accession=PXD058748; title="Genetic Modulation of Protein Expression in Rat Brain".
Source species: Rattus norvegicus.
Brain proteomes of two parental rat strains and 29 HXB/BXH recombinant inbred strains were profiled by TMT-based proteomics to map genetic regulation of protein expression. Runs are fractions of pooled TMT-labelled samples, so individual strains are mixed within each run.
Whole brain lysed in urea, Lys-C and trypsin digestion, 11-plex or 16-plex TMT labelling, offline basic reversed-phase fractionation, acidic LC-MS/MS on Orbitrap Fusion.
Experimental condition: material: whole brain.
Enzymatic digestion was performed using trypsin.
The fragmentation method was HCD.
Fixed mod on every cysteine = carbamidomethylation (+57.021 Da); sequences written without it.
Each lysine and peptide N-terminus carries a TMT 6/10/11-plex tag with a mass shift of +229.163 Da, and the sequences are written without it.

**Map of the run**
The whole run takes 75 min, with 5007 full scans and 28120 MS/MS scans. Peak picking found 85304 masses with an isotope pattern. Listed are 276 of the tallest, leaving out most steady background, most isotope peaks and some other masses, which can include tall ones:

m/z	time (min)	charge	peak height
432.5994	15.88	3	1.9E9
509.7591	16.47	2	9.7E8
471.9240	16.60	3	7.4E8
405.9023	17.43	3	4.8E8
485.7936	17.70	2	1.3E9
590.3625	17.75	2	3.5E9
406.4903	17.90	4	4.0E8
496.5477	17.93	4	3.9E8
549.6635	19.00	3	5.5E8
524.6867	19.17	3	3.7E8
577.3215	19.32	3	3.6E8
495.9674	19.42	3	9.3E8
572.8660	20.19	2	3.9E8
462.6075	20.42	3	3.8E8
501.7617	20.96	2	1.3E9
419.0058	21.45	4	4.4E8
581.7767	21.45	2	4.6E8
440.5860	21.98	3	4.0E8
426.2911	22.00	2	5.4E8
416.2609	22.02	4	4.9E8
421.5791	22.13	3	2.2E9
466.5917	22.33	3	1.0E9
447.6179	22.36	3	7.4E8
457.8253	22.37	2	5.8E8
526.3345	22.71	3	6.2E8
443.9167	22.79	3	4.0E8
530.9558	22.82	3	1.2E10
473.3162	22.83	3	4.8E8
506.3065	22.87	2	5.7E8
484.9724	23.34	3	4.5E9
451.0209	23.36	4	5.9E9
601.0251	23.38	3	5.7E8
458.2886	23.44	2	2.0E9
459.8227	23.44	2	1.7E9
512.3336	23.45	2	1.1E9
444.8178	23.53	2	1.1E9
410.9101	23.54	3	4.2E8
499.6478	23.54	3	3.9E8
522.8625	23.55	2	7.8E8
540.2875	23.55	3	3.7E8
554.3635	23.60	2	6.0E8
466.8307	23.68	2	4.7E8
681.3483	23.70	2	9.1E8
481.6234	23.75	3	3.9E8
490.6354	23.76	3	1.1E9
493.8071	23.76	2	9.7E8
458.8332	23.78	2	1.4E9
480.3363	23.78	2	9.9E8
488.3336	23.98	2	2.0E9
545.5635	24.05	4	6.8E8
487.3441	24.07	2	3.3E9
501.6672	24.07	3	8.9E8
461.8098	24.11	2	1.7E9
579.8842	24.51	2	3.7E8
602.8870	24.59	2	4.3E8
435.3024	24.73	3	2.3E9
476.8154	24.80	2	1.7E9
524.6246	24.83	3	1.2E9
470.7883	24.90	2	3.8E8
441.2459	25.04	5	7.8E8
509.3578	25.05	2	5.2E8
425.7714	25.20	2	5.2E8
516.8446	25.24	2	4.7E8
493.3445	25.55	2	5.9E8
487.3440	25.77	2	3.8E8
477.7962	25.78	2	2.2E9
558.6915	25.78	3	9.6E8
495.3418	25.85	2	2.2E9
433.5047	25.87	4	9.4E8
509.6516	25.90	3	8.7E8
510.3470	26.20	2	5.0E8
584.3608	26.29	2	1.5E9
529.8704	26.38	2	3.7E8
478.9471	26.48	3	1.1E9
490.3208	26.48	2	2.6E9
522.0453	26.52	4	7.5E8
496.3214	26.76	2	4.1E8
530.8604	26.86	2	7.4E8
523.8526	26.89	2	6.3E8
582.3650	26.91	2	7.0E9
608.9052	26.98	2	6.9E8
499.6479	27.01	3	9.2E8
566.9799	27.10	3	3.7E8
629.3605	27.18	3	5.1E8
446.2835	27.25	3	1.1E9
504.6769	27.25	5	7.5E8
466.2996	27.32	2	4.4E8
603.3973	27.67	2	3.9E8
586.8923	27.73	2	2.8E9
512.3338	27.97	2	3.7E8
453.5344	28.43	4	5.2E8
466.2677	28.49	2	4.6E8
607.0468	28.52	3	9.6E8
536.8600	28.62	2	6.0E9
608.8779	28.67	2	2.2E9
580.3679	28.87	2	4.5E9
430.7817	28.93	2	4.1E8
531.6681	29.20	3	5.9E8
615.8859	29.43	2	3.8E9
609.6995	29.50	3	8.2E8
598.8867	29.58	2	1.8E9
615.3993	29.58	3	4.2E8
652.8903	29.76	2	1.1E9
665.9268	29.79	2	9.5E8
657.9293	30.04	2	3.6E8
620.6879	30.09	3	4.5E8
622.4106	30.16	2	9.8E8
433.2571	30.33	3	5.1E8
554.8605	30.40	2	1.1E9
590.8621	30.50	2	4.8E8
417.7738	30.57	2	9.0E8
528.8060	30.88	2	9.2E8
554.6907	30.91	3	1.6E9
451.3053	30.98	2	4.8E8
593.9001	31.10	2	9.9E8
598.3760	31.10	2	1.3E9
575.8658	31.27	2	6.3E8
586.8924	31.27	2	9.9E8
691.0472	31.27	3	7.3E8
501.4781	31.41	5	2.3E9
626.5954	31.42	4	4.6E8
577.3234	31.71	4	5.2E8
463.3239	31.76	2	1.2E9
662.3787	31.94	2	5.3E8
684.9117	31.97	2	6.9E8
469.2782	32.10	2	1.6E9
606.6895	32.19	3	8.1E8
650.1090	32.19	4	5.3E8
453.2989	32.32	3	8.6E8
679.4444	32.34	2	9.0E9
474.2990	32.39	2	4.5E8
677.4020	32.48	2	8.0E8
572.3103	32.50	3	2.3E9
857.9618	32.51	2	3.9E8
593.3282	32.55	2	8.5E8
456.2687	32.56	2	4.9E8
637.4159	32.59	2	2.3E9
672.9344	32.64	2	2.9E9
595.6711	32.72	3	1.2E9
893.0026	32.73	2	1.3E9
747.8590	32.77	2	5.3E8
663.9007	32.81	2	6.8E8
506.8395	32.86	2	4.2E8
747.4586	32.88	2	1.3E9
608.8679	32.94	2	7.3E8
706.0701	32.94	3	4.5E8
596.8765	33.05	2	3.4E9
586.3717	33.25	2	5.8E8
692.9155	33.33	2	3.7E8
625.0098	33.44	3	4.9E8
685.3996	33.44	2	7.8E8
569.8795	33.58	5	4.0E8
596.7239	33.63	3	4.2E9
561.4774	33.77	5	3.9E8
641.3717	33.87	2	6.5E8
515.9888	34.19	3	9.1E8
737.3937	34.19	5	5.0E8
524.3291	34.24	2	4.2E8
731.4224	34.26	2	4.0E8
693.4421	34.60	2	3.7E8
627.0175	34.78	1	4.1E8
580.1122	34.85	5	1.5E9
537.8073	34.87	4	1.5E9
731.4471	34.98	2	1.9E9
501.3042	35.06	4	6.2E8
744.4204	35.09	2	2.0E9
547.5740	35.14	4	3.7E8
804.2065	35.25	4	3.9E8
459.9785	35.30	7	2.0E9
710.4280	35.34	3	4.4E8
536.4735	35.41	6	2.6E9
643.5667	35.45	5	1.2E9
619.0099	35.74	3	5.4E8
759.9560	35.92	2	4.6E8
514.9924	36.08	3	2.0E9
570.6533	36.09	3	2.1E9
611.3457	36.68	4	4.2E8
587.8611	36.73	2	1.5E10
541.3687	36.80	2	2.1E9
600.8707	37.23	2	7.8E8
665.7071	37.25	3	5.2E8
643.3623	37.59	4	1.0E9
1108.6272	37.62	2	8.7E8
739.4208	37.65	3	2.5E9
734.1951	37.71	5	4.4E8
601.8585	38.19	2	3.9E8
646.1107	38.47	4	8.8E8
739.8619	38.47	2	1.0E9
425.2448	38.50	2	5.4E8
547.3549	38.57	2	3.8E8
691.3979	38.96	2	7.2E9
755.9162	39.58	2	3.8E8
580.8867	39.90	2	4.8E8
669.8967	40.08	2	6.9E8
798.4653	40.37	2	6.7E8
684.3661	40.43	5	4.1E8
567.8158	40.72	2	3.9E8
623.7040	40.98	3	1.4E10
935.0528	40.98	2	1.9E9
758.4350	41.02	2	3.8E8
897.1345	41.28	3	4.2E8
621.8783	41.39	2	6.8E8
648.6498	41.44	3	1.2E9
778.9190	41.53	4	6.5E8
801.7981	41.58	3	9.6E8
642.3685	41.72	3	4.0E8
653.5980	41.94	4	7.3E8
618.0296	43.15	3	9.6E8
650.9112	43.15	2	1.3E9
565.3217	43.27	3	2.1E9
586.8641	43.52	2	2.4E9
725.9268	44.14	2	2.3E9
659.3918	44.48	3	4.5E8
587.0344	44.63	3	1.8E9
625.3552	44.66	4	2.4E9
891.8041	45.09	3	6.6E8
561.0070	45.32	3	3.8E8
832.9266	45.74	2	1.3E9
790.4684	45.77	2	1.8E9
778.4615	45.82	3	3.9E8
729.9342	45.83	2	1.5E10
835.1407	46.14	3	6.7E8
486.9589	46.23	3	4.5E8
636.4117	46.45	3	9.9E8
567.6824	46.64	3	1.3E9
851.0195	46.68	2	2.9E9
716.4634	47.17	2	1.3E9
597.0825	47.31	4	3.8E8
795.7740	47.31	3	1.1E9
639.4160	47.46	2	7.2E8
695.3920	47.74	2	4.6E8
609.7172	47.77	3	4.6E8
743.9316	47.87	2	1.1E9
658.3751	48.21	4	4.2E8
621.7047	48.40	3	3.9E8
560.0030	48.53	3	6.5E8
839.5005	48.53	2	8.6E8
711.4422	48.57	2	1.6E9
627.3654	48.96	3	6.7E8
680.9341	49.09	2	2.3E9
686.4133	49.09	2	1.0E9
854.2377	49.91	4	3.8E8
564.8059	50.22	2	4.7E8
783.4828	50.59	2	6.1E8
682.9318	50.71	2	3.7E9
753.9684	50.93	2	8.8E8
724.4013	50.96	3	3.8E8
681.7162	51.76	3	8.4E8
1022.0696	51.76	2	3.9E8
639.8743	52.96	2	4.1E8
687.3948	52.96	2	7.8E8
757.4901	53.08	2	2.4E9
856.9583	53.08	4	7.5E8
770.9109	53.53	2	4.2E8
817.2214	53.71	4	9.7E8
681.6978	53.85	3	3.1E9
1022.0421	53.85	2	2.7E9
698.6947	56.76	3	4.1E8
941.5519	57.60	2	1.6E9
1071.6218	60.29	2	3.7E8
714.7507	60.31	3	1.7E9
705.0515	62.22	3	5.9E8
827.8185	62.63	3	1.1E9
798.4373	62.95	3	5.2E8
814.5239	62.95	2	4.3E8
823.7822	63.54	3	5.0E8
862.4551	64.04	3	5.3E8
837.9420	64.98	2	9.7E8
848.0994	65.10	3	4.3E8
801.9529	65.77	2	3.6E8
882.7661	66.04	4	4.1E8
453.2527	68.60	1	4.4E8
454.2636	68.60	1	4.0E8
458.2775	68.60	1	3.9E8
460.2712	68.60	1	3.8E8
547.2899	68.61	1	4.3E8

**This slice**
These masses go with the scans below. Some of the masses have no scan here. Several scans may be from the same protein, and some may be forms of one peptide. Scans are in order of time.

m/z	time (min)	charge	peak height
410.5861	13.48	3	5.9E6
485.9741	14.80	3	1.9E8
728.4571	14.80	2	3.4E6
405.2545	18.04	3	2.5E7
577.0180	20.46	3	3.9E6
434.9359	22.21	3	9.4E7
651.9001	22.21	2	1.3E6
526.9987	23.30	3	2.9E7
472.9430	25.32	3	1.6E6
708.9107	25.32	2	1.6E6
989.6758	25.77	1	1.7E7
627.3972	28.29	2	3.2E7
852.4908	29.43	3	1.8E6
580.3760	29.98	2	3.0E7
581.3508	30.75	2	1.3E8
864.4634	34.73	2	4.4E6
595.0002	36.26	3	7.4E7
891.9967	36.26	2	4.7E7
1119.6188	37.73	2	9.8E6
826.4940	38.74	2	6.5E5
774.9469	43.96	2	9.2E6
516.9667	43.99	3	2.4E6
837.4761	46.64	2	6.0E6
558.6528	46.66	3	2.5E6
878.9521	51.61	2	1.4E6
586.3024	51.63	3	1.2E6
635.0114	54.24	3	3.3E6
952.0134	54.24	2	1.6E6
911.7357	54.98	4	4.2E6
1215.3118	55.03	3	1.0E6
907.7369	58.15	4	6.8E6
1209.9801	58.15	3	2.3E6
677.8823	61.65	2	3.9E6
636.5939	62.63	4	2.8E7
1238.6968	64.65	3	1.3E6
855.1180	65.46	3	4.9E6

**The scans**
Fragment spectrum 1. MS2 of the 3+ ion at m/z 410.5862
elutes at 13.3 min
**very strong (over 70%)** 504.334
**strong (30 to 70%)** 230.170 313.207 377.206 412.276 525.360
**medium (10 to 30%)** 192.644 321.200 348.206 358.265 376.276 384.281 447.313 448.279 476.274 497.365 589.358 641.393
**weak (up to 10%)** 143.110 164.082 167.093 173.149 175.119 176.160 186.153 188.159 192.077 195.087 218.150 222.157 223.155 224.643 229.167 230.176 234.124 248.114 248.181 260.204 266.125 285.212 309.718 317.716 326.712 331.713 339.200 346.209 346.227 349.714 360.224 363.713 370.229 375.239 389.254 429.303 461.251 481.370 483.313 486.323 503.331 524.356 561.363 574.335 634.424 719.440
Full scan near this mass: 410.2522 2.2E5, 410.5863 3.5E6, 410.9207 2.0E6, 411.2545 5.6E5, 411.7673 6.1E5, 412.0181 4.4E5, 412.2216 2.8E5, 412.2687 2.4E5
Peptide: M[+15.9949]VLHGAK 99%
Protein: ER membrane protein complex subunit 8 (Emc8, Q5FVL2)
Fragment assignments: 376.276 [y1]; 447.313 [y2]; 504.334 [y3]; 641.393 [y4]; 321.200 [y4++]; 377.206 [b1]; 476.274 [b2]; 589.358 [b3]; 363.713 [b4++]; 358.265 [y1-H2O]; 429.303 [y2-H2O]; 486.323 [y3-H2O]; 412.276 [b2-CH4SO]; 525.360 [b3-CH4SO]; 719.440 [b5-CH4SO]; 448.279 [a2]; 561.363 [a3]; 389.254 [p-CH4SO+++]; 167.093 [int. HG-CO]; 195.087 [int. HG]; 266.125 [int. HGA]; 230.170 [intact tag]

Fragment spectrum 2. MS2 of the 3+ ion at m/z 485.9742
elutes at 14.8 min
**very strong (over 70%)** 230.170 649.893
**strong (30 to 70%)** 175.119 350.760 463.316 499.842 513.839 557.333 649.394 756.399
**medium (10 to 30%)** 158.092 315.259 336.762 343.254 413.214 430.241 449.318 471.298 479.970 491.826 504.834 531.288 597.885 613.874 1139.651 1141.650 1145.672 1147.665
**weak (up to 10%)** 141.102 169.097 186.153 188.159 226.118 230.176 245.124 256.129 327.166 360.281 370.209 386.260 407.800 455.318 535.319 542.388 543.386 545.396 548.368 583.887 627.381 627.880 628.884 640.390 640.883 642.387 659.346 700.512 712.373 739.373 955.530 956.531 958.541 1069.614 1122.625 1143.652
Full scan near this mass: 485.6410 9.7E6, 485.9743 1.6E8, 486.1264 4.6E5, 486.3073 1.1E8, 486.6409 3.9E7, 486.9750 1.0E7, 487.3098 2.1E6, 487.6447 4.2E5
Peptide: IKPQTPASR 99%
Protein: Peroxiredoxin-like 2A (Prxl2a, Q6AXX6)
Fragment assignments: 175.119 [y1]; 430.241 [y4]; 531.288 [y5]; 659.346 [y6]; 756.399 [y7]; 557.333 [y8++]; 343.254 [b1]; 700.512 [b2]; 350.760 [b2++]; 463.316 [b4++]; 513.839 [b5++]; 597.885 [b7++]; 158.092 [y1-NH3]; 245.124 [y2-NH3]; 413.214 [y4-NH3]; 739.373 [y7-NH3]; 504.834 [b5-H2O++]; 315.259 [a1]; 479.970 [p-H2O+++]; 141.102 [int. PA-CO]; 169.097 [int. PA]; 226.118 [int. PQ]; 256.129 [int. PAS]; 327.166 [int. PQT]; 455.318 [int. KP]; 230.170 [intact tag]

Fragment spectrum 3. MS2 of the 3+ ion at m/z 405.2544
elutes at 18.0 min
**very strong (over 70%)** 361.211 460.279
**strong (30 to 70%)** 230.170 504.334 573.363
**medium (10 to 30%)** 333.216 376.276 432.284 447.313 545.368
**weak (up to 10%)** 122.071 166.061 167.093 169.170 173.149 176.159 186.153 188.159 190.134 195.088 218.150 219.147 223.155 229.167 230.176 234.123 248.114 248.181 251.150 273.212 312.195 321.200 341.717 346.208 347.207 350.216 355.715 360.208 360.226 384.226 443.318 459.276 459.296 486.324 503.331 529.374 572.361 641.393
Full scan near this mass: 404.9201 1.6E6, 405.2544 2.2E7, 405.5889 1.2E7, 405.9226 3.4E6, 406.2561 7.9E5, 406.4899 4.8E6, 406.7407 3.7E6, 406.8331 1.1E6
Compared with scan 1, this peptide measures about 16.00 Da lighter. The peaks in common include that scan's y1, y2, y3, y4 and y4++. Shifted by that mass, divided by the ion's charge: scan 1's b1 to 361.211, b2 to 460.279, b3 to 573.363, b4++ to 355.715.
Peptide: MVLHGAK 99%
Protein: ER membrane protein complex subunit 8 (Emc8, Q5FVL2)
Fragment assignments: 376.276 [y1]; 447.313 [y2]; 504.334 [y3]; 641.393 [y4]; 321.200 [y4++]; 361.211 [b1]; 460.279 [b2]; 573.363 [b3]; 355.715 [b4++]; 384.226 [b5++]; 486.324 [y3-H2O]; 333.216 [a1]; 432.284 [a2]; 545.368 [a3]; 167.093 [int. HG-CO]; 195.088 [int. HG]; 223.155 [int. LH-CO]; 251.150 [int. LH]; 350.216 [int. VLH]; 230.170 [intact tag]

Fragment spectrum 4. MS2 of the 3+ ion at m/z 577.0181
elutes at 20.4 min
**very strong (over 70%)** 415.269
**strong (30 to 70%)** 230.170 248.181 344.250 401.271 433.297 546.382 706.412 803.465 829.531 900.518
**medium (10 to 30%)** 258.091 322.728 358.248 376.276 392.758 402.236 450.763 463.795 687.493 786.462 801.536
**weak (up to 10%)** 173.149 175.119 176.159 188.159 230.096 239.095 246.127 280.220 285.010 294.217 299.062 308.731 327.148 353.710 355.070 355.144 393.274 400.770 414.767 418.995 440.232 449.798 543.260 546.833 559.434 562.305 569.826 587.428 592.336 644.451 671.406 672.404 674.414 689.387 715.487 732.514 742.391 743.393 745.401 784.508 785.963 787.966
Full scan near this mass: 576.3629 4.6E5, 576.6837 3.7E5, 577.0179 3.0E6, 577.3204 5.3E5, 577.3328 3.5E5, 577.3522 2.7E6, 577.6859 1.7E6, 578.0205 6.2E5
Peptide: KGANPPCLGK 99%
Protein: Treacher Collins Franceschetti syndrome 1, homolog (Predicted), isoform CRA_a (Tcof1_predicted, A6IXE0)
Fragment assignments: 376.276 [y1]; 433.297 [y2]; 546.382 [y3]; 706.412 [y4]; 353.710 [y4++]; 803.465 [y5]; 402.236 [y5++]; 900.518 [y6]; 450.763 [y6++]; 587.428 [b1]; 294.217 [b1++]; 644.451 [b2]; 322.728 [b2++]; 715.487 [b3]; 358.248 [b3++]; 829.531 [b4]; 415.269 [b4++]; 463.795 [b5++]; 592.336 [b7++]; 689.387 [y4-NH3]; 559.434 [a1]; 687.493 [a3]; 801.536 [a4]; 230.096 [int. PC-CO]; 258.091 [int. PC]; 355.144 [int. PPC]; 230.170 [intact tag]

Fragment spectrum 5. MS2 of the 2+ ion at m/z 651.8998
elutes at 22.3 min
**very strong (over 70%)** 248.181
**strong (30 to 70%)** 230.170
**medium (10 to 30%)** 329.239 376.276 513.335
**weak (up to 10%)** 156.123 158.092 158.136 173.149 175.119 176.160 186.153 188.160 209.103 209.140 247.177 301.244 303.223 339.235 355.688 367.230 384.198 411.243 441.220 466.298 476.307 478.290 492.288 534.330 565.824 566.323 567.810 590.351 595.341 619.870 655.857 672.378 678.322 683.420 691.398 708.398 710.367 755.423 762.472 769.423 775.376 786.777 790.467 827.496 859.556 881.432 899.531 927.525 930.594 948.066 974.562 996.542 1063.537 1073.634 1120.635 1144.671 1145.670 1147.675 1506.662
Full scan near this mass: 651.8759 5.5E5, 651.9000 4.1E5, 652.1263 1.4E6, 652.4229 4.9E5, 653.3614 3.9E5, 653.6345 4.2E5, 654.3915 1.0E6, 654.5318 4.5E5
Peptide: VFGGTVHK 99%
Protein: GMP synthase [glutamine-hydrolyzing] (Gmps, Q4V7C6)
Fragment assignments: 376.276 [y1]; 513.335 [y2]; 827.496 [y6]; 974.562 [y7]; 329.239 [b1]; 476.307 [b2]; 590.351 [b4]; 691.398 [b5]; 790.467 [b6]; 927.525 [b7]; 301.244 [a1]; 762.472 [a6]; 899.531 [a7]; 230.170 [intact tag]

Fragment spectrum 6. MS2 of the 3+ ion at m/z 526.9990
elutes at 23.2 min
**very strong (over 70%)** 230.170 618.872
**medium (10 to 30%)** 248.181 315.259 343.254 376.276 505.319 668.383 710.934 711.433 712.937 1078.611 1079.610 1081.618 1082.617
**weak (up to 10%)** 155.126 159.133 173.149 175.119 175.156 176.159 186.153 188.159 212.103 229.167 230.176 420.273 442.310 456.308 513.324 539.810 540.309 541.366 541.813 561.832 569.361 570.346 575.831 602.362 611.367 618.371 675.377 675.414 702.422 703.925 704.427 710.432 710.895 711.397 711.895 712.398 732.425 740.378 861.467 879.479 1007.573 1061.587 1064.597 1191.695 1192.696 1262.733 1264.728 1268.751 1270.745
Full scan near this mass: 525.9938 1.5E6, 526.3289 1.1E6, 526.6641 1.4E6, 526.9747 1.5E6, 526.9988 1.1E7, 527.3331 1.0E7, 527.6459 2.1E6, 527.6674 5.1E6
Peptide: LPNKYEK 99%
Protein: Rap guanine nucleotide exchange factor 2 (Rapgef2, A0ABK0LJJ5)
Fragment assignments: 376.276 [y1]; 505.319 [y2]; 668.383 [y3]; 513.324 [y4++]; 570.346 [y5++]; 618.872 [y6++]; 343.254 [b1]; 456.308 [b4++]; 602.362 [b6++]; 561.832 [y5-NH3++]; 315.259 [a1]; 569.361 [int. PNK]; 732.425 [int. PNKY]; 861.467 [int. PNKYE]; 230.170 [intact tag]

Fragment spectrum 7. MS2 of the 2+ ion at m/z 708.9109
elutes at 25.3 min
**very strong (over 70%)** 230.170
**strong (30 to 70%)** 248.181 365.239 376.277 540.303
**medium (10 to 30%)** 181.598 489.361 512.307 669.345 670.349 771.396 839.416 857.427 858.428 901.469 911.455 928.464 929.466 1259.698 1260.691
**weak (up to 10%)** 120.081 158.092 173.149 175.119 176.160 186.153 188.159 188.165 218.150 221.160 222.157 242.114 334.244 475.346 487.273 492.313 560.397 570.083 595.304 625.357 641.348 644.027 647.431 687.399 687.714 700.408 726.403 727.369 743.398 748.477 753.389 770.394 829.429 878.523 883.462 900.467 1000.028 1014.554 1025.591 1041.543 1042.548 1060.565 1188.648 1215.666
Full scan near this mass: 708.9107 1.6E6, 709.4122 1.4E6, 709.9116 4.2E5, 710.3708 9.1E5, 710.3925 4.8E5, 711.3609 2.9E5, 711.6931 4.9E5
Peptide: YFETSALK 99%
Protein: Microtubule-associated protein 2 (Map2, P15146)
Fragment assignments: 376.277 [y1]; 489.361 [y2]; 560.397 [y3]; 647.431 [y4]; 748.477 [y5]; 540.303 [b2]; 669.345 [b3]; 770.394 [b4]; 857.427 [b5]; 928.464 [b6]; 1041.543 [b7]; 839.416 [b5-H2O]; 365.239 [a1]; 512.307 [a2]; 641.348 [a3]; 829.429 [a5]; 900.467 [a6]; 120.081 [Imm-F]; 230.170 [intact tag]

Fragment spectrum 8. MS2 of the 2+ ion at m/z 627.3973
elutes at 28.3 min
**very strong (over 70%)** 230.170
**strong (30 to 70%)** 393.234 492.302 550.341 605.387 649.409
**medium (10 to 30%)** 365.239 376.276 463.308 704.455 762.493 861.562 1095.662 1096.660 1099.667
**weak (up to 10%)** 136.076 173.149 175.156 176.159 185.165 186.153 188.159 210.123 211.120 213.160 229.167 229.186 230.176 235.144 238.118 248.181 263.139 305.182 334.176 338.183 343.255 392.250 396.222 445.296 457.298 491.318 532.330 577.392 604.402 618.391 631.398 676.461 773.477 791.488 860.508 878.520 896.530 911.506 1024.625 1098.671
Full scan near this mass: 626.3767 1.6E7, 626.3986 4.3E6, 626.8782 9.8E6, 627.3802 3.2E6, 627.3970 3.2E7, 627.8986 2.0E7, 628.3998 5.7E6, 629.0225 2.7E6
Peptide: YVIVSSK 99%
Protein: Rho-associated protein kinase 2 (Rock2, Q62868)
Fragment assignments: 376.276 [y1]; 463.308 [y2]; 550.341 [y3]; 649.409 [y4]; 762.493 [y5]; 861.562 [y6]; 393.234 [b1]; 492.302 [b2]; 605.387 [b3]; 704.455 [b4]; 791.488 [b5]; 878.520 [b6]; 445.296 [y2-H2O]; 532.330 [y3-H2O]; 631.398 [y4-H2O]; 773.477 [b5-H2O]; 860.508 [b6-H2O]; 365.239 [a1]; 577.392 [a3]; 676.461 [a4]; 618.391 [p-H2O++]; 185.165 [int. VI-CO]; 213.160 [int. VI]; 136.076 [Imm-Y]; 230.170 [intact tag]

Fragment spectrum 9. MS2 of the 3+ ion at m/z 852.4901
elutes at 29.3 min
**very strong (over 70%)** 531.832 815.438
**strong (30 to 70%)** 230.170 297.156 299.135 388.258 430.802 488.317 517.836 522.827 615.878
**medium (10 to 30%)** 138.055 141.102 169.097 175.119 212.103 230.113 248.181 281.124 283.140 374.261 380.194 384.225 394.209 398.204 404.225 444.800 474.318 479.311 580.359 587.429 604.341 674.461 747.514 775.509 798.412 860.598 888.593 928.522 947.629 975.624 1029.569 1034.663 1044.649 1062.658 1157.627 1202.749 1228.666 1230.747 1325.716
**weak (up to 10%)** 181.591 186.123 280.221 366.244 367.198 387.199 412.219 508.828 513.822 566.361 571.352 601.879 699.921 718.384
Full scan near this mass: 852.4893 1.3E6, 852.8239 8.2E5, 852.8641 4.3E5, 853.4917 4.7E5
Peptide: KSTLSSPAPAQTLPNSITQR 99%
Protein: Treacher Collins Franceschetti syndrome 1, homolog (Predicted), isoform CRA_a (Tcof1_predicted, A6IXE0)
Fragment assignments: 175.119 [y1]; 404.225 [y3]; 604.341 [y5]; 718.384 [y6]; 815.438 [y7]; 928.522 [y8]; 1029.569 [y9]; 1157.627 [y10]; 1228.666 [y11]; 1325.716 [y12]; 587.429 [b1]; 674.461 [b2]; 775.509 [b3]; 388.258 [b3++]; 888.593 [b4]; 444.800 [b4++]; 975.624 [b5]; 488.317 [b5++]; 1062.658 [b6]; 531.832 [b6++]; 580.359 [b7++]; 1230.747 [b8]; 615.878 [b8++]; 699.921 [b10++]; 387.199 [y3-NH3]; 798.412 [y7-NH3]; 479.311 [b5-H2O++]; 1044.649 [b6-H2O]; 522.827 [b6-H2O++]; 571.352 [b7-H2O++]; 747.514 [a3]; 860.598 [a4]; 947.629 [a5]; 1034.663 [a6]; 1202.749 [a8]; 141.102 [int. PA-CO]; 169.097 [int. PA]; 212.103 [int. PN]; 230.113 [int. QT]; 281.124 [int. PNS-H2O]; 297.156 [int. PAQ]; 299.135 [int. PNS]; 398.204 [int. PAQT]; 412.219 [int. LPNS]; 230.170 [intact tag]

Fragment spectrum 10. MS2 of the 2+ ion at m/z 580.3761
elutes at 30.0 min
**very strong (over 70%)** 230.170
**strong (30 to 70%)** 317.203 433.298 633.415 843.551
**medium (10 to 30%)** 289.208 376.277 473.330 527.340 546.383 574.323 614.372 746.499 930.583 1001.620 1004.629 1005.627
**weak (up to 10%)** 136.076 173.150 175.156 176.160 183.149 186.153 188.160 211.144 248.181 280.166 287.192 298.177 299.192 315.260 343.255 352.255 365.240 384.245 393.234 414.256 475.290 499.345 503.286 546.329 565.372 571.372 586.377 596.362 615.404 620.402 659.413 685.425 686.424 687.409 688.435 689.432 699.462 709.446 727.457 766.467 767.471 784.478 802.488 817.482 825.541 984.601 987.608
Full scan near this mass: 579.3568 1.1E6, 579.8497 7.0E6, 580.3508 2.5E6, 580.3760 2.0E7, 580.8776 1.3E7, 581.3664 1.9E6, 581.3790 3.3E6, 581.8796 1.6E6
Peptide: SPLSLGK 99%
Protein: Voltage-dependent R-type calcium channel subunit alpha-1E (Cacna1e, Q07652)
Fragment assignments: 376.277 [y1]; 433.298 [y2]; 546.383 [y3]; 633.415 [y4]; 746.499 [y5]; 843.551 [y6]; 317.203 [b1]; 414.256 [b2]; 527.340 [b3]; 614.372 [b4]; 727.457 [b5]; 784.478 [b6]; 615.404 [y4-H2O]; 365.240 [y5-NH3++]; 825.541 [y6-H2O]; 596.362 [b4-H2O]; 709.446 [b5-H2O]; 766.467 [b6-H2O]; 289.208 [a1]; 499.345 [a3]; 586.377 [a4]; 699.462 [a5]; 571.372 [p-H2O++]; 183.149 [int. PL-CO]; 211.144 [int. PL]; 280.166 [int. PLS-H2O]; 298.177 [int. PLS]; 230.170 [intact tag]

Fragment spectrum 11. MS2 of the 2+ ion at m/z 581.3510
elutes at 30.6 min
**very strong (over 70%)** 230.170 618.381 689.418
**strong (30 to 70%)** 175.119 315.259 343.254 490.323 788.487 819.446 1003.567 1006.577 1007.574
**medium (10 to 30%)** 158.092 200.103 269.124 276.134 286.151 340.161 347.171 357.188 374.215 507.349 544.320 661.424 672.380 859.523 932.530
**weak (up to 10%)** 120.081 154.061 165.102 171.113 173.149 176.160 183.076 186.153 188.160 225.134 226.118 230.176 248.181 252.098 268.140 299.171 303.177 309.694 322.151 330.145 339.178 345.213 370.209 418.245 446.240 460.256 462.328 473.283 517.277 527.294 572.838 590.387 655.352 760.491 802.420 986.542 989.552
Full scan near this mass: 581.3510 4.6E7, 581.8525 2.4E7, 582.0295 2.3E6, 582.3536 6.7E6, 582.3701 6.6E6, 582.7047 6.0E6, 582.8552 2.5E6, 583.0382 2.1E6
Peptide: IFQAVAQR 99%
Protein: Long-chain fatty acid transport protein 1 (Slc27a1, P97849)
Fragment assignments: 175.119 [y1]; 303.177 [y2]; 374.215 [y3]; 473.283 [y4]; 544.320 [y5]; 672.380 [y6]; 819.446 [y7]; 343.254 [b1]; 490.323 [b2]; 618.381 [b3]; 689.418 [b4]; 788.487 [b5]; 859.523 [b6]; 158.092 [y1-NH3]; 286.151 [y2-NH3]; 357.188 [y3-NH3]; 527.294 [y5-NH3]; 655.352 [y6-NH3]; 802.420 [y7-NH3]; 315.259 [a1]; 462.328 [a2]; 590.387 [a3]; 661.424 [a4]; 760.491 [a5]; 572.838 [p-NH3++]; 171.113 [int. AV]; 200.103 [int. QA]; 276.134 [int. FQ]; 299.171 [int. QAV]; 347.171 [int. FQA]; 370.209 [int. QAVA]; 446.240 [int. FQAV]; 120.081 [Imm-F]; 230.170 [intact tag]

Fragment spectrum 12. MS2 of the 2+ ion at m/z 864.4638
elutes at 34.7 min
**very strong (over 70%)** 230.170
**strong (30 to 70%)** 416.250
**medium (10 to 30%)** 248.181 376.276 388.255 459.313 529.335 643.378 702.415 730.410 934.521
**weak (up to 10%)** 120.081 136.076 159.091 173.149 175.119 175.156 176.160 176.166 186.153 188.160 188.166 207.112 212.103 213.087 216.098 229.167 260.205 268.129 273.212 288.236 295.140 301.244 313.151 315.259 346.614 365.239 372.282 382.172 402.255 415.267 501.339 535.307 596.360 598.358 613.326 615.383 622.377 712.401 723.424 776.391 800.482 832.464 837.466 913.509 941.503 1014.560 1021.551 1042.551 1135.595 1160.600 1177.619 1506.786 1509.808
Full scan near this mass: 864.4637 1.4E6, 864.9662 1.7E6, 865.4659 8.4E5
Peptide: WLNSPNTYM[+15.9949]K 85%
Protein: Gamma-adducin (Add3, Q62847)
Fragment assignments: 376.276 [y1]; 416.250 [b1]; 529.335 [b2]; 643.378 [b3]; 730.410 [b4]; 941.503 [b6]; 1042.551 [b7]; 459.313 [y2-CH4SO]; 622.377 [y3-CH4SO]; 723.424 [y4-CH4SO]; 837.466 [y5-CH4SO]; 934.521 [y6-CH4SO]; 1021.551 [y7-CH4SO]; 1135.595 [y8-CH4SO]; 712.401 [b4-H2O]; 388.255 [a1]; 501.339 [a2]; 615.383 [a3]; 702.415 [a4]; 913.509 [a6]; 1014.560 [a7]; 832.464 [p-CH4SO++]; 295.140 [int. PNT-H2O]; 313.151 [int. PNT]; 136.076 [Imm-Y]; 159.091 [Imm-W]; 230.170 [intact tag]

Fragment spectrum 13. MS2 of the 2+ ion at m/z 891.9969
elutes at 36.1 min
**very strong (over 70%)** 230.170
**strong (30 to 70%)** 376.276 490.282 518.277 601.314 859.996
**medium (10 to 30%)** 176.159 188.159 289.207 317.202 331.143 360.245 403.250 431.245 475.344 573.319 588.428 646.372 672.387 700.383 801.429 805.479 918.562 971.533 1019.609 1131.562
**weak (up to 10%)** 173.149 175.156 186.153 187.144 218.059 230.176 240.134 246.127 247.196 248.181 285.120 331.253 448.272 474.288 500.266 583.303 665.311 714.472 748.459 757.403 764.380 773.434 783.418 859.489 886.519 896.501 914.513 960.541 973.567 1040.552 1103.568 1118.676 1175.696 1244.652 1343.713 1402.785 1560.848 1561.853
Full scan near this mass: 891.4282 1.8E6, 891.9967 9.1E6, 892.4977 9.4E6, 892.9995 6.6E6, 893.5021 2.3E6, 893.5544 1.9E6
Peptide: SNSM[+15.9949]VTLGCLVK 99%
Protein: Ig gamma-2A chain C region (Igg-2a, P20760) (or a close relative)
Fragment assignments: 376.276 [y1]; 475.344 [y2]; 588.428 [y3]; 748.459 [y4]; 805.479 [y5]; 918.562 [y6]; 1019.609 [y7]; 1118.676 [y8]; 317.202 [b1]; 431.245 [b2]; 518.277 [b3]; 665.311 [b4]; 764.380 [b5]; 1402.785 [y11-CH4SO]; 500.266 [b3-H2O]; 601.314 [b4-CH4SO]; 700.383 [b5-CH4SO]; 801.429 [b6-CH4SO]; 914.513 [b7-CH4SO]; 971.533 [b8-CH4SO]; 1131.562 [b9-CH4SO]; 1244.652 [b10-CH4SO]; 1343.713 [b11-CH4SO]; 289.207 [a1]; 403.250 [a2]; 490.282 [a3]; 859.996 [p-CH4SO++]; 331.143 [int. LGC]; 230.170 [intact tag]

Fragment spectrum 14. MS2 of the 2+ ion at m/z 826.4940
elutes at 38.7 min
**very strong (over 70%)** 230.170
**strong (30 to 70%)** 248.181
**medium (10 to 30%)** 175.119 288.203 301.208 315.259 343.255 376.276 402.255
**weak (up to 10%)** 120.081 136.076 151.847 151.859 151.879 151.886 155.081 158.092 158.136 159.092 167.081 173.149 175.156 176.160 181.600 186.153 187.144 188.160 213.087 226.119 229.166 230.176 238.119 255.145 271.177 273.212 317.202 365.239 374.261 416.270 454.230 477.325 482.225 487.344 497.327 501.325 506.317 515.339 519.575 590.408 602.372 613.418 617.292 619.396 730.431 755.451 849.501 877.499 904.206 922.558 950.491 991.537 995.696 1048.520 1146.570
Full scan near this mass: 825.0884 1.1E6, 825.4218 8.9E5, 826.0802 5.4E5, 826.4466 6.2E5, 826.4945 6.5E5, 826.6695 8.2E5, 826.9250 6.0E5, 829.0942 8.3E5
Peptide: ATISQFNALTK 99%
Protein: Ral guanine nucleotide dissociation stimulator like 1 (Ralgdsl1, D3ZS31)
Fragment assignments: 376.276 [y1]; 477.325 [y2]; 590.408 [y3]; 922.558 [y6]; 301.208 [b1]; 402.255 [b2]; 515.339 [b3]; 602.372 [b4]; 730.431 [b5]; 877.499 [b6]; 991.537 [b7]; 497.327 [b3-H2O]; 273.212 [a1]; 374.261 [a2]; 487.344 [a3]; 849.501 [a6]; 120.081 [Imm-F]; 230.170 [intact tag]

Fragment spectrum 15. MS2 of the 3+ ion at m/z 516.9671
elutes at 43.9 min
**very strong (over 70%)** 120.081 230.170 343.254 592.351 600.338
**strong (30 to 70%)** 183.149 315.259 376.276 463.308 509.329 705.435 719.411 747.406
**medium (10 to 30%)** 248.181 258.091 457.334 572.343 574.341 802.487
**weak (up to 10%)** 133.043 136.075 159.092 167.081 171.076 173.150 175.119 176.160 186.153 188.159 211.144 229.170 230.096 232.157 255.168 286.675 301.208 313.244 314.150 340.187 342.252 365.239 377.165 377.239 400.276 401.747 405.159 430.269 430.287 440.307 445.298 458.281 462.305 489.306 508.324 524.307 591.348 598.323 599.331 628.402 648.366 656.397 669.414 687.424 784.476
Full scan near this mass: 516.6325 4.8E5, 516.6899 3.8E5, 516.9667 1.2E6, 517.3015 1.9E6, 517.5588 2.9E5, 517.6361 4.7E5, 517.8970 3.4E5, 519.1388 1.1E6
Peptide: IPCFPIESK 99%
Protein: Microtubule-associated protein 2 (Map2, P15146)
Fragment assignments: 376.276 [y1]; 463.308 [y2]; 232.157 [y2++]; 592.351 [y3]; 705.435 [y4]; 802.487 [y5]; 401.747 [y5++]; 343.254 [b1]; 440.307 [b2]; 600.338 [b3]; 747.406 [b4]; 445.298 [y2-H2O]; 574.341 [y3-H2O]; 687.424 [y4-H2O]; 784.476 [y5-H2O]; 315.259 [a1]; 572.343 [a3]; 719.411 [a4]; 183.149 [int. PI-CO]; 211.144 [int. PI]; 230.096 [int. PC-CO]; 258.091 [int. PC]; 340.187 [int. PIE]; 405.159 [int. PCF]; 120.081 [Imm-F]; 133.043 [Imm-C(cam)]; 230.170 [intact tag]

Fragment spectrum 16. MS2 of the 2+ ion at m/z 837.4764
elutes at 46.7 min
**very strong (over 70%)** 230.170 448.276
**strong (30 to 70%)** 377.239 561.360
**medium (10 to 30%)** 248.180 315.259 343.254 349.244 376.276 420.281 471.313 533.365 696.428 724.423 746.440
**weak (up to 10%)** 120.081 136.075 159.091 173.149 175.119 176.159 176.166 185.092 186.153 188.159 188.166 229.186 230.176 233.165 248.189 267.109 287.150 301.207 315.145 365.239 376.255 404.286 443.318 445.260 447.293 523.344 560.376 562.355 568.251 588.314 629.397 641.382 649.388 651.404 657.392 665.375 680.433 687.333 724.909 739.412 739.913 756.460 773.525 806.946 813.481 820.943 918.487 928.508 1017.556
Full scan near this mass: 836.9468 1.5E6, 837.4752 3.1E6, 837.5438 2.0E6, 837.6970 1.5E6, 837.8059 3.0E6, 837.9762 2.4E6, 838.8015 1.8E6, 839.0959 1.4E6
Peptide: IQWVGDPSWK 99%
Protein: Myelin protein P0 (Mpz, P06907)
Fragment assignments: 376.276 [y1]; 562.355 [y2]; 649.388 [y3]; 746.440 [y4]; 918.487 [y6]; 1017.556 [y7]; 343.254 [b1]; 471.313 [b2]; 657.392 [b3]; 756.460 [b4]; 813.481 [b5]; 928.508 [b6]; 315.259 [a1]; 443.318 [a2]; 629.397 [a3]; 159.091 [Imm-W]; 230.170 [intact tag]

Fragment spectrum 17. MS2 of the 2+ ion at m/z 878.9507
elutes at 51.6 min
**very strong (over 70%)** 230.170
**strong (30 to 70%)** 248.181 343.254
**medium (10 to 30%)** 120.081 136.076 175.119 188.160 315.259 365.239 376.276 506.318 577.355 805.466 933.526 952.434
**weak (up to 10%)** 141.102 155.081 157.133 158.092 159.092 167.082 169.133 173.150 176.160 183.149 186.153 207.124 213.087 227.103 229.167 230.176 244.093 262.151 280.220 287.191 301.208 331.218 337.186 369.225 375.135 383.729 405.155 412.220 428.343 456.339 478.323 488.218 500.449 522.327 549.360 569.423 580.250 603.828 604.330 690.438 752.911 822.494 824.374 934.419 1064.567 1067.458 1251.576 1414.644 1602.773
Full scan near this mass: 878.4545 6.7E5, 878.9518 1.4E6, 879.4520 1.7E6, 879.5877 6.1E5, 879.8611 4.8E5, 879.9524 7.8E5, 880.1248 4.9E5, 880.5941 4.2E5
Peptide: LYALDQMIASCSR 99%
Protein: RB1-inducible coiled-coil protein 1 (Rb1cc1, D3ZHK4)
Fragment assignments: 175.119 [y1]; 262.151 [y2]; 580.250 [y5]; 824.374 [y7]; 952.434 [y8]; 1067.458 [y9]; 1251.576 [y11]; 1414.644 [y12]; 343.254 [b1]; 506.318 [b2]; 577.355 [b3]; 690.438 [b4]; 805.466 [b5]; 933.526 [b6]; 1064.567 [b7]; 158.092 [y1-NH3]; 405.155 [y3-NH3]; 934.419 [y8-H2O]; 315.259 [a1]; 478.323 [a2]; 549.360 [a3]; 244.093 [int. DQ]; 375.135 [int. DQM]; 488.218 [int. LDQM]; 136.076 [Imm-Y]; 230.170 [intact tag]

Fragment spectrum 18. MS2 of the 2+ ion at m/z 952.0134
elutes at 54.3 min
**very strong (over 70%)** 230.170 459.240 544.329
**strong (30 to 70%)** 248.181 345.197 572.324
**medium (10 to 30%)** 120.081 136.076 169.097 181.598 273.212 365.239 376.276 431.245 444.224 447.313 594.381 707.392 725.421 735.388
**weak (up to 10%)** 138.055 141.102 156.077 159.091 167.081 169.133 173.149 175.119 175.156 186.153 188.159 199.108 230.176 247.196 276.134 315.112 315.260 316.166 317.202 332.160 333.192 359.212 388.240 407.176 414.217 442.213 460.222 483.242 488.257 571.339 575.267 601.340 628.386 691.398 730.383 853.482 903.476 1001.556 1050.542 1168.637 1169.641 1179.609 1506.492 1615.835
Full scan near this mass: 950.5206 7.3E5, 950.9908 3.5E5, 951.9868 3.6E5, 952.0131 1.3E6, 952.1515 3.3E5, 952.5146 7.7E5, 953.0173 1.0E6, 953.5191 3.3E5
Peptide: DNIYPAFQMFAK 99%
Protein: Solute carrier family 12 member 2 (Slc12a2, E9PTX9)
Fragment assignments: 376.276 [y1]; 447.313 [y2]; 594.381 [y3]; 725.421 [y4]; 853.482 [y5]; 1168.637 [y8]; 345.197 [b1]; 459.240 [b2]; 572.324 [b3]; 735.388 [b4]; 903.476 [b6]; 1050.542 [b7]; 442.213 [b2-NH3]; 317.202 [a1]; 431.245 [a2]; 544.329 [a3]; 707.392 [a4]; 141.102 [int. PA-CO]; 169.097 [int. PA]; 276.134 [int. FQ]; 316.166 [int. PAF]; 332.160 [int. YPA]; 407.176 [int. FQM]; 444.224 [int. PAFQ]; 575.267 [int. PAFQM]; 120.081 [Imm-F]; 136.076 [Imm-Y]; 230.170 [intact tag]; 1169.641 [y8 13C]

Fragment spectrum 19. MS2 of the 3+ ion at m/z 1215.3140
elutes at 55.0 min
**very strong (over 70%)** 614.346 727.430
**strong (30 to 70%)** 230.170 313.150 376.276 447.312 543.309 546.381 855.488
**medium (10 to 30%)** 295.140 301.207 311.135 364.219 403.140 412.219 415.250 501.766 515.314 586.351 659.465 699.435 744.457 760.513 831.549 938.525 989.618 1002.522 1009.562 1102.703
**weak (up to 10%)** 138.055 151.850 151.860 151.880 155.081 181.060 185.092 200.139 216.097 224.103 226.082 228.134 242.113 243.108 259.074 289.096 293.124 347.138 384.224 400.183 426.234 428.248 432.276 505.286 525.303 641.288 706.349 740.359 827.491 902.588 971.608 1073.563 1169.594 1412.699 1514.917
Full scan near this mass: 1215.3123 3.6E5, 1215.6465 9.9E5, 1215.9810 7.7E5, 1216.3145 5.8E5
Peptide: ANQAIQM[+15.9949]ACQNLVDPGSSPSQVLSAATIVAK 99%
Protein: Talin 2 (Tln2, A0A8I5Y6H9)
Fragment assignments: 376.276 [y1]; 447.312 [y2]; 546.381 [y3]; 659.465 [y4]; 760.513 [y5]; 831.549 [y6]; 902.588 [y7]; 989.618 [y8]; 1102.703 [y9]; 301.207 [b1]; 415.250 [b2]; 543.309 [b3]; 614.346 [b4]; 727.430 [b5]; 855.488 [b6]; 1002.522 [b7]; 1073.563 [b8]; 971.608 [y8-H2O]; 525.303 [b3-H2O]; 938.525 [b7-CH4SO]; 1009.562 [b8-CH4SO]; 1169.594 [b9-CH4SO]; 515.314 [a3]; 586.351 [a4]; 699.435 [a5]; 827.491 [a6]; 155.081 [int. PG]; 185.092 [int. SP]; 200.139 [int. NL-CO]; 216.097 [int. SQ]; 224.103 [int. PGS-H2O]; 228.134 [int. NL]; 242.113 [int. PGS]; 243.108 [int. NQ]; 289.096 [int. CQ]; 295.140 [int. PSQ-H2O]; 313.150 [int. PSQ]; 347.138 [int. QM[+15.9949]A]; 400.183 [int. SPSQ]; 403.140 [int. CQN]; 412.219 [int. PSQV]; 428.248 [int. SQVL]; 230.170 [intact tag]

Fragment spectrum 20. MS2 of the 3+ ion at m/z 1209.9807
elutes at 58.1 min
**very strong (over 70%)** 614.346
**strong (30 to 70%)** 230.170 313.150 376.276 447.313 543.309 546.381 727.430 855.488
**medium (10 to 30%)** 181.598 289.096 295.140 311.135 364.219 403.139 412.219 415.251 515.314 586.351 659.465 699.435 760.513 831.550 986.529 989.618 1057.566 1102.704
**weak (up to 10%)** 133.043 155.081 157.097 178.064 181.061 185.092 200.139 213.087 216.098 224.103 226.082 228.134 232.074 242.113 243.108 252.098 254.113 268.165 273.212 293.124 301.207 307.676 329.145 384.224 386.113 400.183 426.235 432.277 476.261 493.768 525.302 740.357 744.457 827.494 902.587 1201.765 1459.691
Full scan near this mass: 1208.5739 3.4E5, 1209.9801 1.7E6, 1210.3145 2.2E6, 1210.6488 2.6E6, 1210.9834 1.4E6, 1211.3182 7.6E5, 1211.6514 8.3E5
Relative to scan 19, this peptide measures about 16.00 Da lighter. The peaks in common include scan 19's y2, y3, y4, y5, y6, y7, y8 and y9. Shifted by that mass: that scan's b7 to 986.529, b8 to 1057.566.
Peptide: ANQAIQMACQNLVDPGSSPSQVLSAATIVAK 99%
Protein: Talin 2 (Tln2, A0A8I5Y6H9)
Fragment assignments: 376.276 [y1]; 447.313 [y2]; 546.381 [y3]; 659.465 [y4]; 760.513 [y5]; 831.550 [y6]; 902.587 [y7]; 989.618 [y8]; 1102.704 [y9]; 1201.765 [y10]; 301.207 [b1]; 415.251 [b2]; 543.309 [b3]; 614.346 [b4]; 727.430 [b5]; 855.488 [b6]; 986.529 [b7]; 1057.566 [b8]; 1459.691 [b11]; 525.302 [b3-H2O]; 273.212 [a1]; 515.314 [a3]; 586.351 [a4]; 699.435 [a5]; 827.494 [a6]; 155.081 [int. PG]; 157.097 [int. SP-CO]; 185.092 [int. SP]; 200.139 [int. NL-CO]; 213.087 [int. DP]; 216.098 [int. SQ]; 224.103 [int. PGS-H2O]; 228.134 [int. NL]; 232.074 [int. AC]; 242.113 [int. PGS]; 243.108 [int. NQ]; 289.096 [int. CQ]; 295.140 [int. PSQ-H2O]; 313.150 [int. PSQ]; 329.145 [int. PGSS]; 400.183 [int. SPSQ]; 403.139 [int. CQN]; 412.219 [int. PSQV]; 133.043 [Imm-C(cam)]; 230.170 [intact tag]

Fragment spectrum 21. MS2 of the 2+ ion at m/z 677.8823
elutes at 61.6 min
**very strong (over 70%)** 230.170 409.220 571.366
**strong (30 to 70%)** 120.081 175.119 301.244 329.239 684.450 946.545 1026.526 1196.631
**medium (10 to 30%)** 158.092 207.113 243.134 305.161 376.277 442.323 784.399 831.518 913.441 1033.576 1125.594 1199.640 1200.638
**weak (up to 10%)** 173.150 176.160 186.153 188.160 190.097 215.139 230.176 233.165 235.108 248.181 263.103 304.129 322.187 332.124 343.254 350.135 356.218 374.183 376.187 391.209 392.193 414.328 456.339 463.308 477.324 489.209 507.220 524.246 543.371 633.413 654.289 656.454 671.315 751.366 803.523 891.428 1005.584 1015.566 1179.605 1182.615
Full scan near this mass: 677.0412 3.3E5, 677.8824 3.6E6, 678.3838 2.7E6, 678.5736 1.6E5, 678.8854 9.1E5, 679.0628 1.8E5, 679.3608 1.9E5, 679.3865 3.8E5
Peptide: VLELFDSFR 99%
Protein: Sacsin (Sacs, D4A1D3)
Fragment assignments: 175.119 [y1]; 322.187 [y2]; 409.220 [y3]; 524.246 [y4]; 671.315 [y5]; 784.399 [y6]; 913.441 [y7]; 1026.526 [y8]; 329.239 [b1]; 442.323 [b2]; 571.366 [b3]; 684.450 [b4]; 831.518 [b5]; 946.545 [b6]; 1033.576 [b7]; 158.092 [y1-NH3]; 305.161 [y2-NH3]; 391.209 [y3-H2O]; 392.193 [y3-NH3]; 507.220 [y4-NH3]; 654.289 [y5-NH3]; 1015.566 [b7-H2O]; 301.244 [a1]; 414.328 [a2]; 543.371 [a3]; 656.454 [a4]; 803.523 [a5]; 1005.584 [a7]; 207.113 [int. SF-CO]; 215.139 [int. LE-CO]; 235.108 [int. SF]; 243.134 [int. LE]; 263.103 [int. FD]; 332.124 [int. FDS-H2O]; 350.135 [int. FDS]; 356.218 [int. LEL]; 376.187 [int. LFD]; 120.081 [Imm-F]; 230.170 [intact tag]

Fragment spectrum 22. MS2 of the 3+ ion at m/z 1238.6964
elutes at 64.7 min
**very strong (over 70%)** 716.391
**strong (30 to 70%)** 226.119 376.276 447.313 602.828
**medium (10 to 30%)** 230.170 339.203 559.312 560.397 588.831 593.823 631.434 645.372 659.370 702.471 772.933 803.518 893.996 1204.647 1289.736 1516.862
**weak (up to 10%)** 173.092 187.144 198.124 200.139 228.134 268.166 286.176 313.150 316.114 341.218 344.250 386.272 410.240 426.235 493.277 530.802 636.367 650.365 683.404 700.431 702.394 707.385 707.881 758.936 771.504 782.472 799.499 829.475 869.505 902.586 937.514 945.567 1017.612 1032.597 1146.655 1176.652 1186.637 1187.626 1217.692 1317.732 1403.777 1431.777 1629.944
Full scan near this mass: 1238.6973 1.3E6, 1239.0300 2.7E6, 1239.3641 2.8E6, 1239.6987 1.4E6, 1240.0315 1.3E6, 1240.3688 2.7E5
Peptide: RLSNVSSSGSINLLESPQLATLAEDVTAALAK 99%
Protein: Microtubule-associated protein 2 (Map2, P15146)
Fragment assignments: 376.276 [y1]; 447.313 [y2]; 560.397 [y3]; 631.434 [y4]; 702.471 [y5]; 803.518 [y6]; 902.586 [y7]; 1017.612 [y8]; 1146.655 [y9]; 1217.692 [y10]; 386.272 [b1]; 700.431 [b4]; 799.499 [b5]; 530.802 [b8++]; 559.312 [b9++]; 1204.647 [b10]; 602.828 [b10++]; 1317.732 [b11]; 659.370 [b11++]; 1431.777 [b12]; 716.391 [b12++]; 772.933 [b13++]; 829.475 [b14++]; 893.996 [b15++]; 937.514 [b16++]; 683.404 [b4-NH3]; 782.472 [b5-NH3]; 869.505 [b6-NH3]; 1186.637 [b10-H2O]; 1187.626 [b10-NH3]; 593.823 [b10-H2O++]; 650.365 [b11-H2O++]; 707.385 [b12-H2O++]; 707.881 [b12-NH3++]; 771.504 [a5]; 1176.652 [a10]; 1289.736 [a11]; 1403.777 [a12]; 173.092 [int. AT]; 198.124 [int. PQ-CO]; 200.139 [int. IN-CO]; 226.119 [int. PQ]; 228.134 [int. IN]; 268.166 [int. LAT-H2O]; 286.176 [int. LAT]; 313.150 [int. SPQ]; 316.114 [int. AED]; 339.203 [int. PQL]; 341.218 [int. INL]; 410.240 [int. PQLA]; 426.235 [int. SPQL]; 230.170 [intact tag]

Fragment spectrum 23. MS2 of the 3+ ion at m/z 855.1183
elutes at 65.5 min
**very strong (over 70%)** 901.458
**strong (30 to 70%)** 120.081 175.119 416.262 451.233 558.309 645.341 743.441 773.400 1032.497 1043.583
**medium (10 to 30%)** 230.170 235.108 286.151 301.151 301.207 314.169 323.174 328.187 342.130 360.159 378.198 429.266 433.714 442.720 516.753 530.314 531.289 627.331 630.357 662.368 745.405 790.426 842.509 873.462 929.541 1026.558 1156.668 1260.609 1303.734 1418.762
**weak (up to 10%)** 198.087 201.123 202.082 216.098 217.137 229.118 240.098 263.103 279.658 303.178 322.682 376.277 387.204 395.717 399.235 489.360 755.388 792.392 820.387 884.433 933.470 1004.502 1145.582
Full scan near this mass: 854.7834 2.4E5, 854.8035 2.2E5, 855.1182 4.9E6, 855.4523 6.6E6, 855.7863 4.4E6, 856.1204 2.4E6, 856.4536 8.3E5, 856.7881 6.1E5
Peptide: AQESQQMIDFLNSVIVDLQR 99%
Protein: CAP-Gly domain-containing linker protein 1 (Clip1, Q9JK25)
Fragment assignments: 175.119 [y1]; 303.178 [y2]; 416.262 [y3]; 531.289 [y4]; 630.357 [y5]; 743.441 [y6]; 842.509 [y7]; 929.541 [y8]; 1043.583 [y9]; 1156.668 [y10]; 1303.734 [y11]; 1418.762 [y12]; 301.207 [b1]; 429.266 [b2]; 558.309 [b3]; 645.341 [b4]; 773.400 [b5]; 901.458 [b6]; 1032.497 [b7]; 1145.582 [b8]; 1260.609 [b9]; 286.151 [y2-NH3]; 399.235 [y3-NH3]; 1026.558 [y9-NH3]; 627.331 [b4-H2O]; 755.388 [b5-H2O]; 884.433 [b6-NH3]; 530.314 [a3]; 745.405 [a5]; 873.462 [a6]; 1004.502 [a7]; 198.087 [int. SQ-H2O]; 201.123 [int. ID-CO]; 202.082 [int. NS]; 216.098 [int. SQ]; 229.118 [int. ID]; 235.108 [int. DF-CO]; 263.103 [int. DF]; 301.151 [int. NSV]; 328.187 [int. IVD]; 360.159 [int. MID]; 120.081 [Imm-F]; 230.170 [intact tag]

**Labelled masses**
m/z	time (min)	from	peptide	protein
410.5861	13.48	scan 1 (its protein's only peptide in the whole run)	M[+15.9949]VLHGAK	Emc8 (rests on one peptide)
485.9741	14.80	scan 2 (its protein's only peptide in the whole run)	IKPQTPASR	Prxl2a (rests on one peptide)
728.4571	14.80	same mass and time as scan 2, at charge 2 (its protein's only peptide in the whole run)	IKPQTPASR	Prxl2a (rests on one peptide)
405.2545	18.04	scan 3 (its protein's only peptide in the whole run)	MVLHGAK	Emc8 (rests on one peptide)
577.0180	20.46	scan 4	KGANPPCLGK	Treacher Collins Franceschetti syndrome 1, homolog (Predicted), isoform CRA_a (A6IXE0)
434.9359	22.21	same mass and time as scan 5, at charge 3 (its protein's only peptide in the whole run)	VFGGTVHK	Gmps (rests on one peptide)
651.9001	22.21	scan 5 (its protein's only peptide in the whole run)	VFGGTVHK	Gmps (rests on one peptide)
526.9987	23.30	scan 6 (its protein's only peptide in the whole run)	LPNKYEK	Rapgef2 (rests on one peptide)
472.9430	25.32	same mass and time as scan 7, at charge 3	YFETSALK	Map2
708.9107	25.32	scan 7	YFETSALK	Map2
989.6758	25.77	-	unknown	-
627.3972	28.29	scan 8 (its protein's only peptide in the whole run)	YVIVSSK	Rock2 (rests on one peptide)
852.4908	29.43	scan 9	KSTLSSPAPAQTLPNSITQR	Treacher Collins Franceschetti syndrome 1, homolog (Predicted), isoform CRA_a (A6IXE0)
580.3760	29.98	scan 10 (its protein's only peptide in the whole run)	SPLSLGK	Cacna1e (rests on one peptide)
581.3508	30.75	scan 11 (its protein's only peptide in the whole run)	IFQAVAQR	Slc27a1 (rests on one peptide)
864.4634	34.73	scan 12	WLNSPNTYM[+15.9949]K	Add3
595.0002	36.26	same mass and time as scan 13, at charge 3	SNSM[+15.9949]VTLGCLVK	Igg-2a (or a close relative)
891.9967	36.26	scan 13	SNSM[+15.9949]VTLGCLVK	Igg-2a (or a close relative)
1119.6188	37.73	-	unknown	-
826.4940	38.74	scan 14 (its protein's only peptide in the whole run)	ATISQFNALTK	Ralgdsl1 (rests on one peptide)
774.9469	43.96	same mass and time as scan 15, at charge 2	IPCFPIESK	Map2
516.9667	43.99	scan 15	IPCFPIESK	Map2
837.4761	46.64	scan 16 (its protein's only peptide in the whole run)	IQWVGDPSWK	Mpz (rests on one peptide)
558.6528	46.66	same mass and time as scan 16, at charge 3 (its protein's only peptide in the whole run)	IQWVGDPSWK	Mpz (rests on one peptide)
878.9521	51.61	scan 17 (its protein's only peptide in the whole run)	LYALDQMIASCSR	Rb1cc1 (rests on one peptide)
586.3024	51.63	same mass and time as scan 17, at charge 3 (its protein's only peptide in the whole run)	LYALDQMIASCSR	Rb1cc1 (rests on one peptide)
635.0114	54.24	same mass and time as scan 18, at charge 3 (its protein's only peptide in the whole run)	DNIYPAFQMFAK	Slc12a2 (rests on one peptide)
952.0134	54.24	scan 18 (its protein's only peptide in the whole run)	DNIYPAFQMFAK	Slc12a2 (rests on one peptide)
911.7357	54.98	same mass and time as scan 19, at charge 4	ANQAIQM[+15.9949]ACQNLVDPGSSPSQVLSAATIVAK	Tln2
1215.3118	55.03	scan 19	ANQAIQM[+15.9949]ACQNLVDPGSSPSQVLSAATIVAK	Tln2
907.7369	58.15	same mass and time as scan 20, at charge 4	ANQAIQMACQNLVDPGSSPSQVLSAATIVAK	Tln2
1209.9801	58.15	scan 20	ANQAIQMACQNLVDPGSSPSQVLSAATIVAK	Tln2
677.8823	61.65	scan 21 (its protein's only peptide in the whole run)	VLELFDSFR	Sacs (rests on one peptide)
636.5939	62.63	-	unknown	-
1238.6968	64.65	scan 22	RLSNVSSSGSINLLESPQLATLAEDVTAALAK	Map2
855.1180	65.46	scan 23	AQESQQMIDFLNSVIVDLQR	Clip1

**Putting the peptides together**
- Scans 4 and 9: 2 peptides of Treacher Collins Franceschetti syndrome 1, homolog (Predicted), isoform CRA_a (Tcof1_predicted, A6IXE0). These scans cover residues 444-453 and 1160-1179 of its 1395 residues.
- Scans 7, 15 and 22: 3 peptides of Microtubule-associated protein 2 (Map2, P15146). These scans cover residues 572-579, 759-767 and 1827-1858 of its 1861 residues.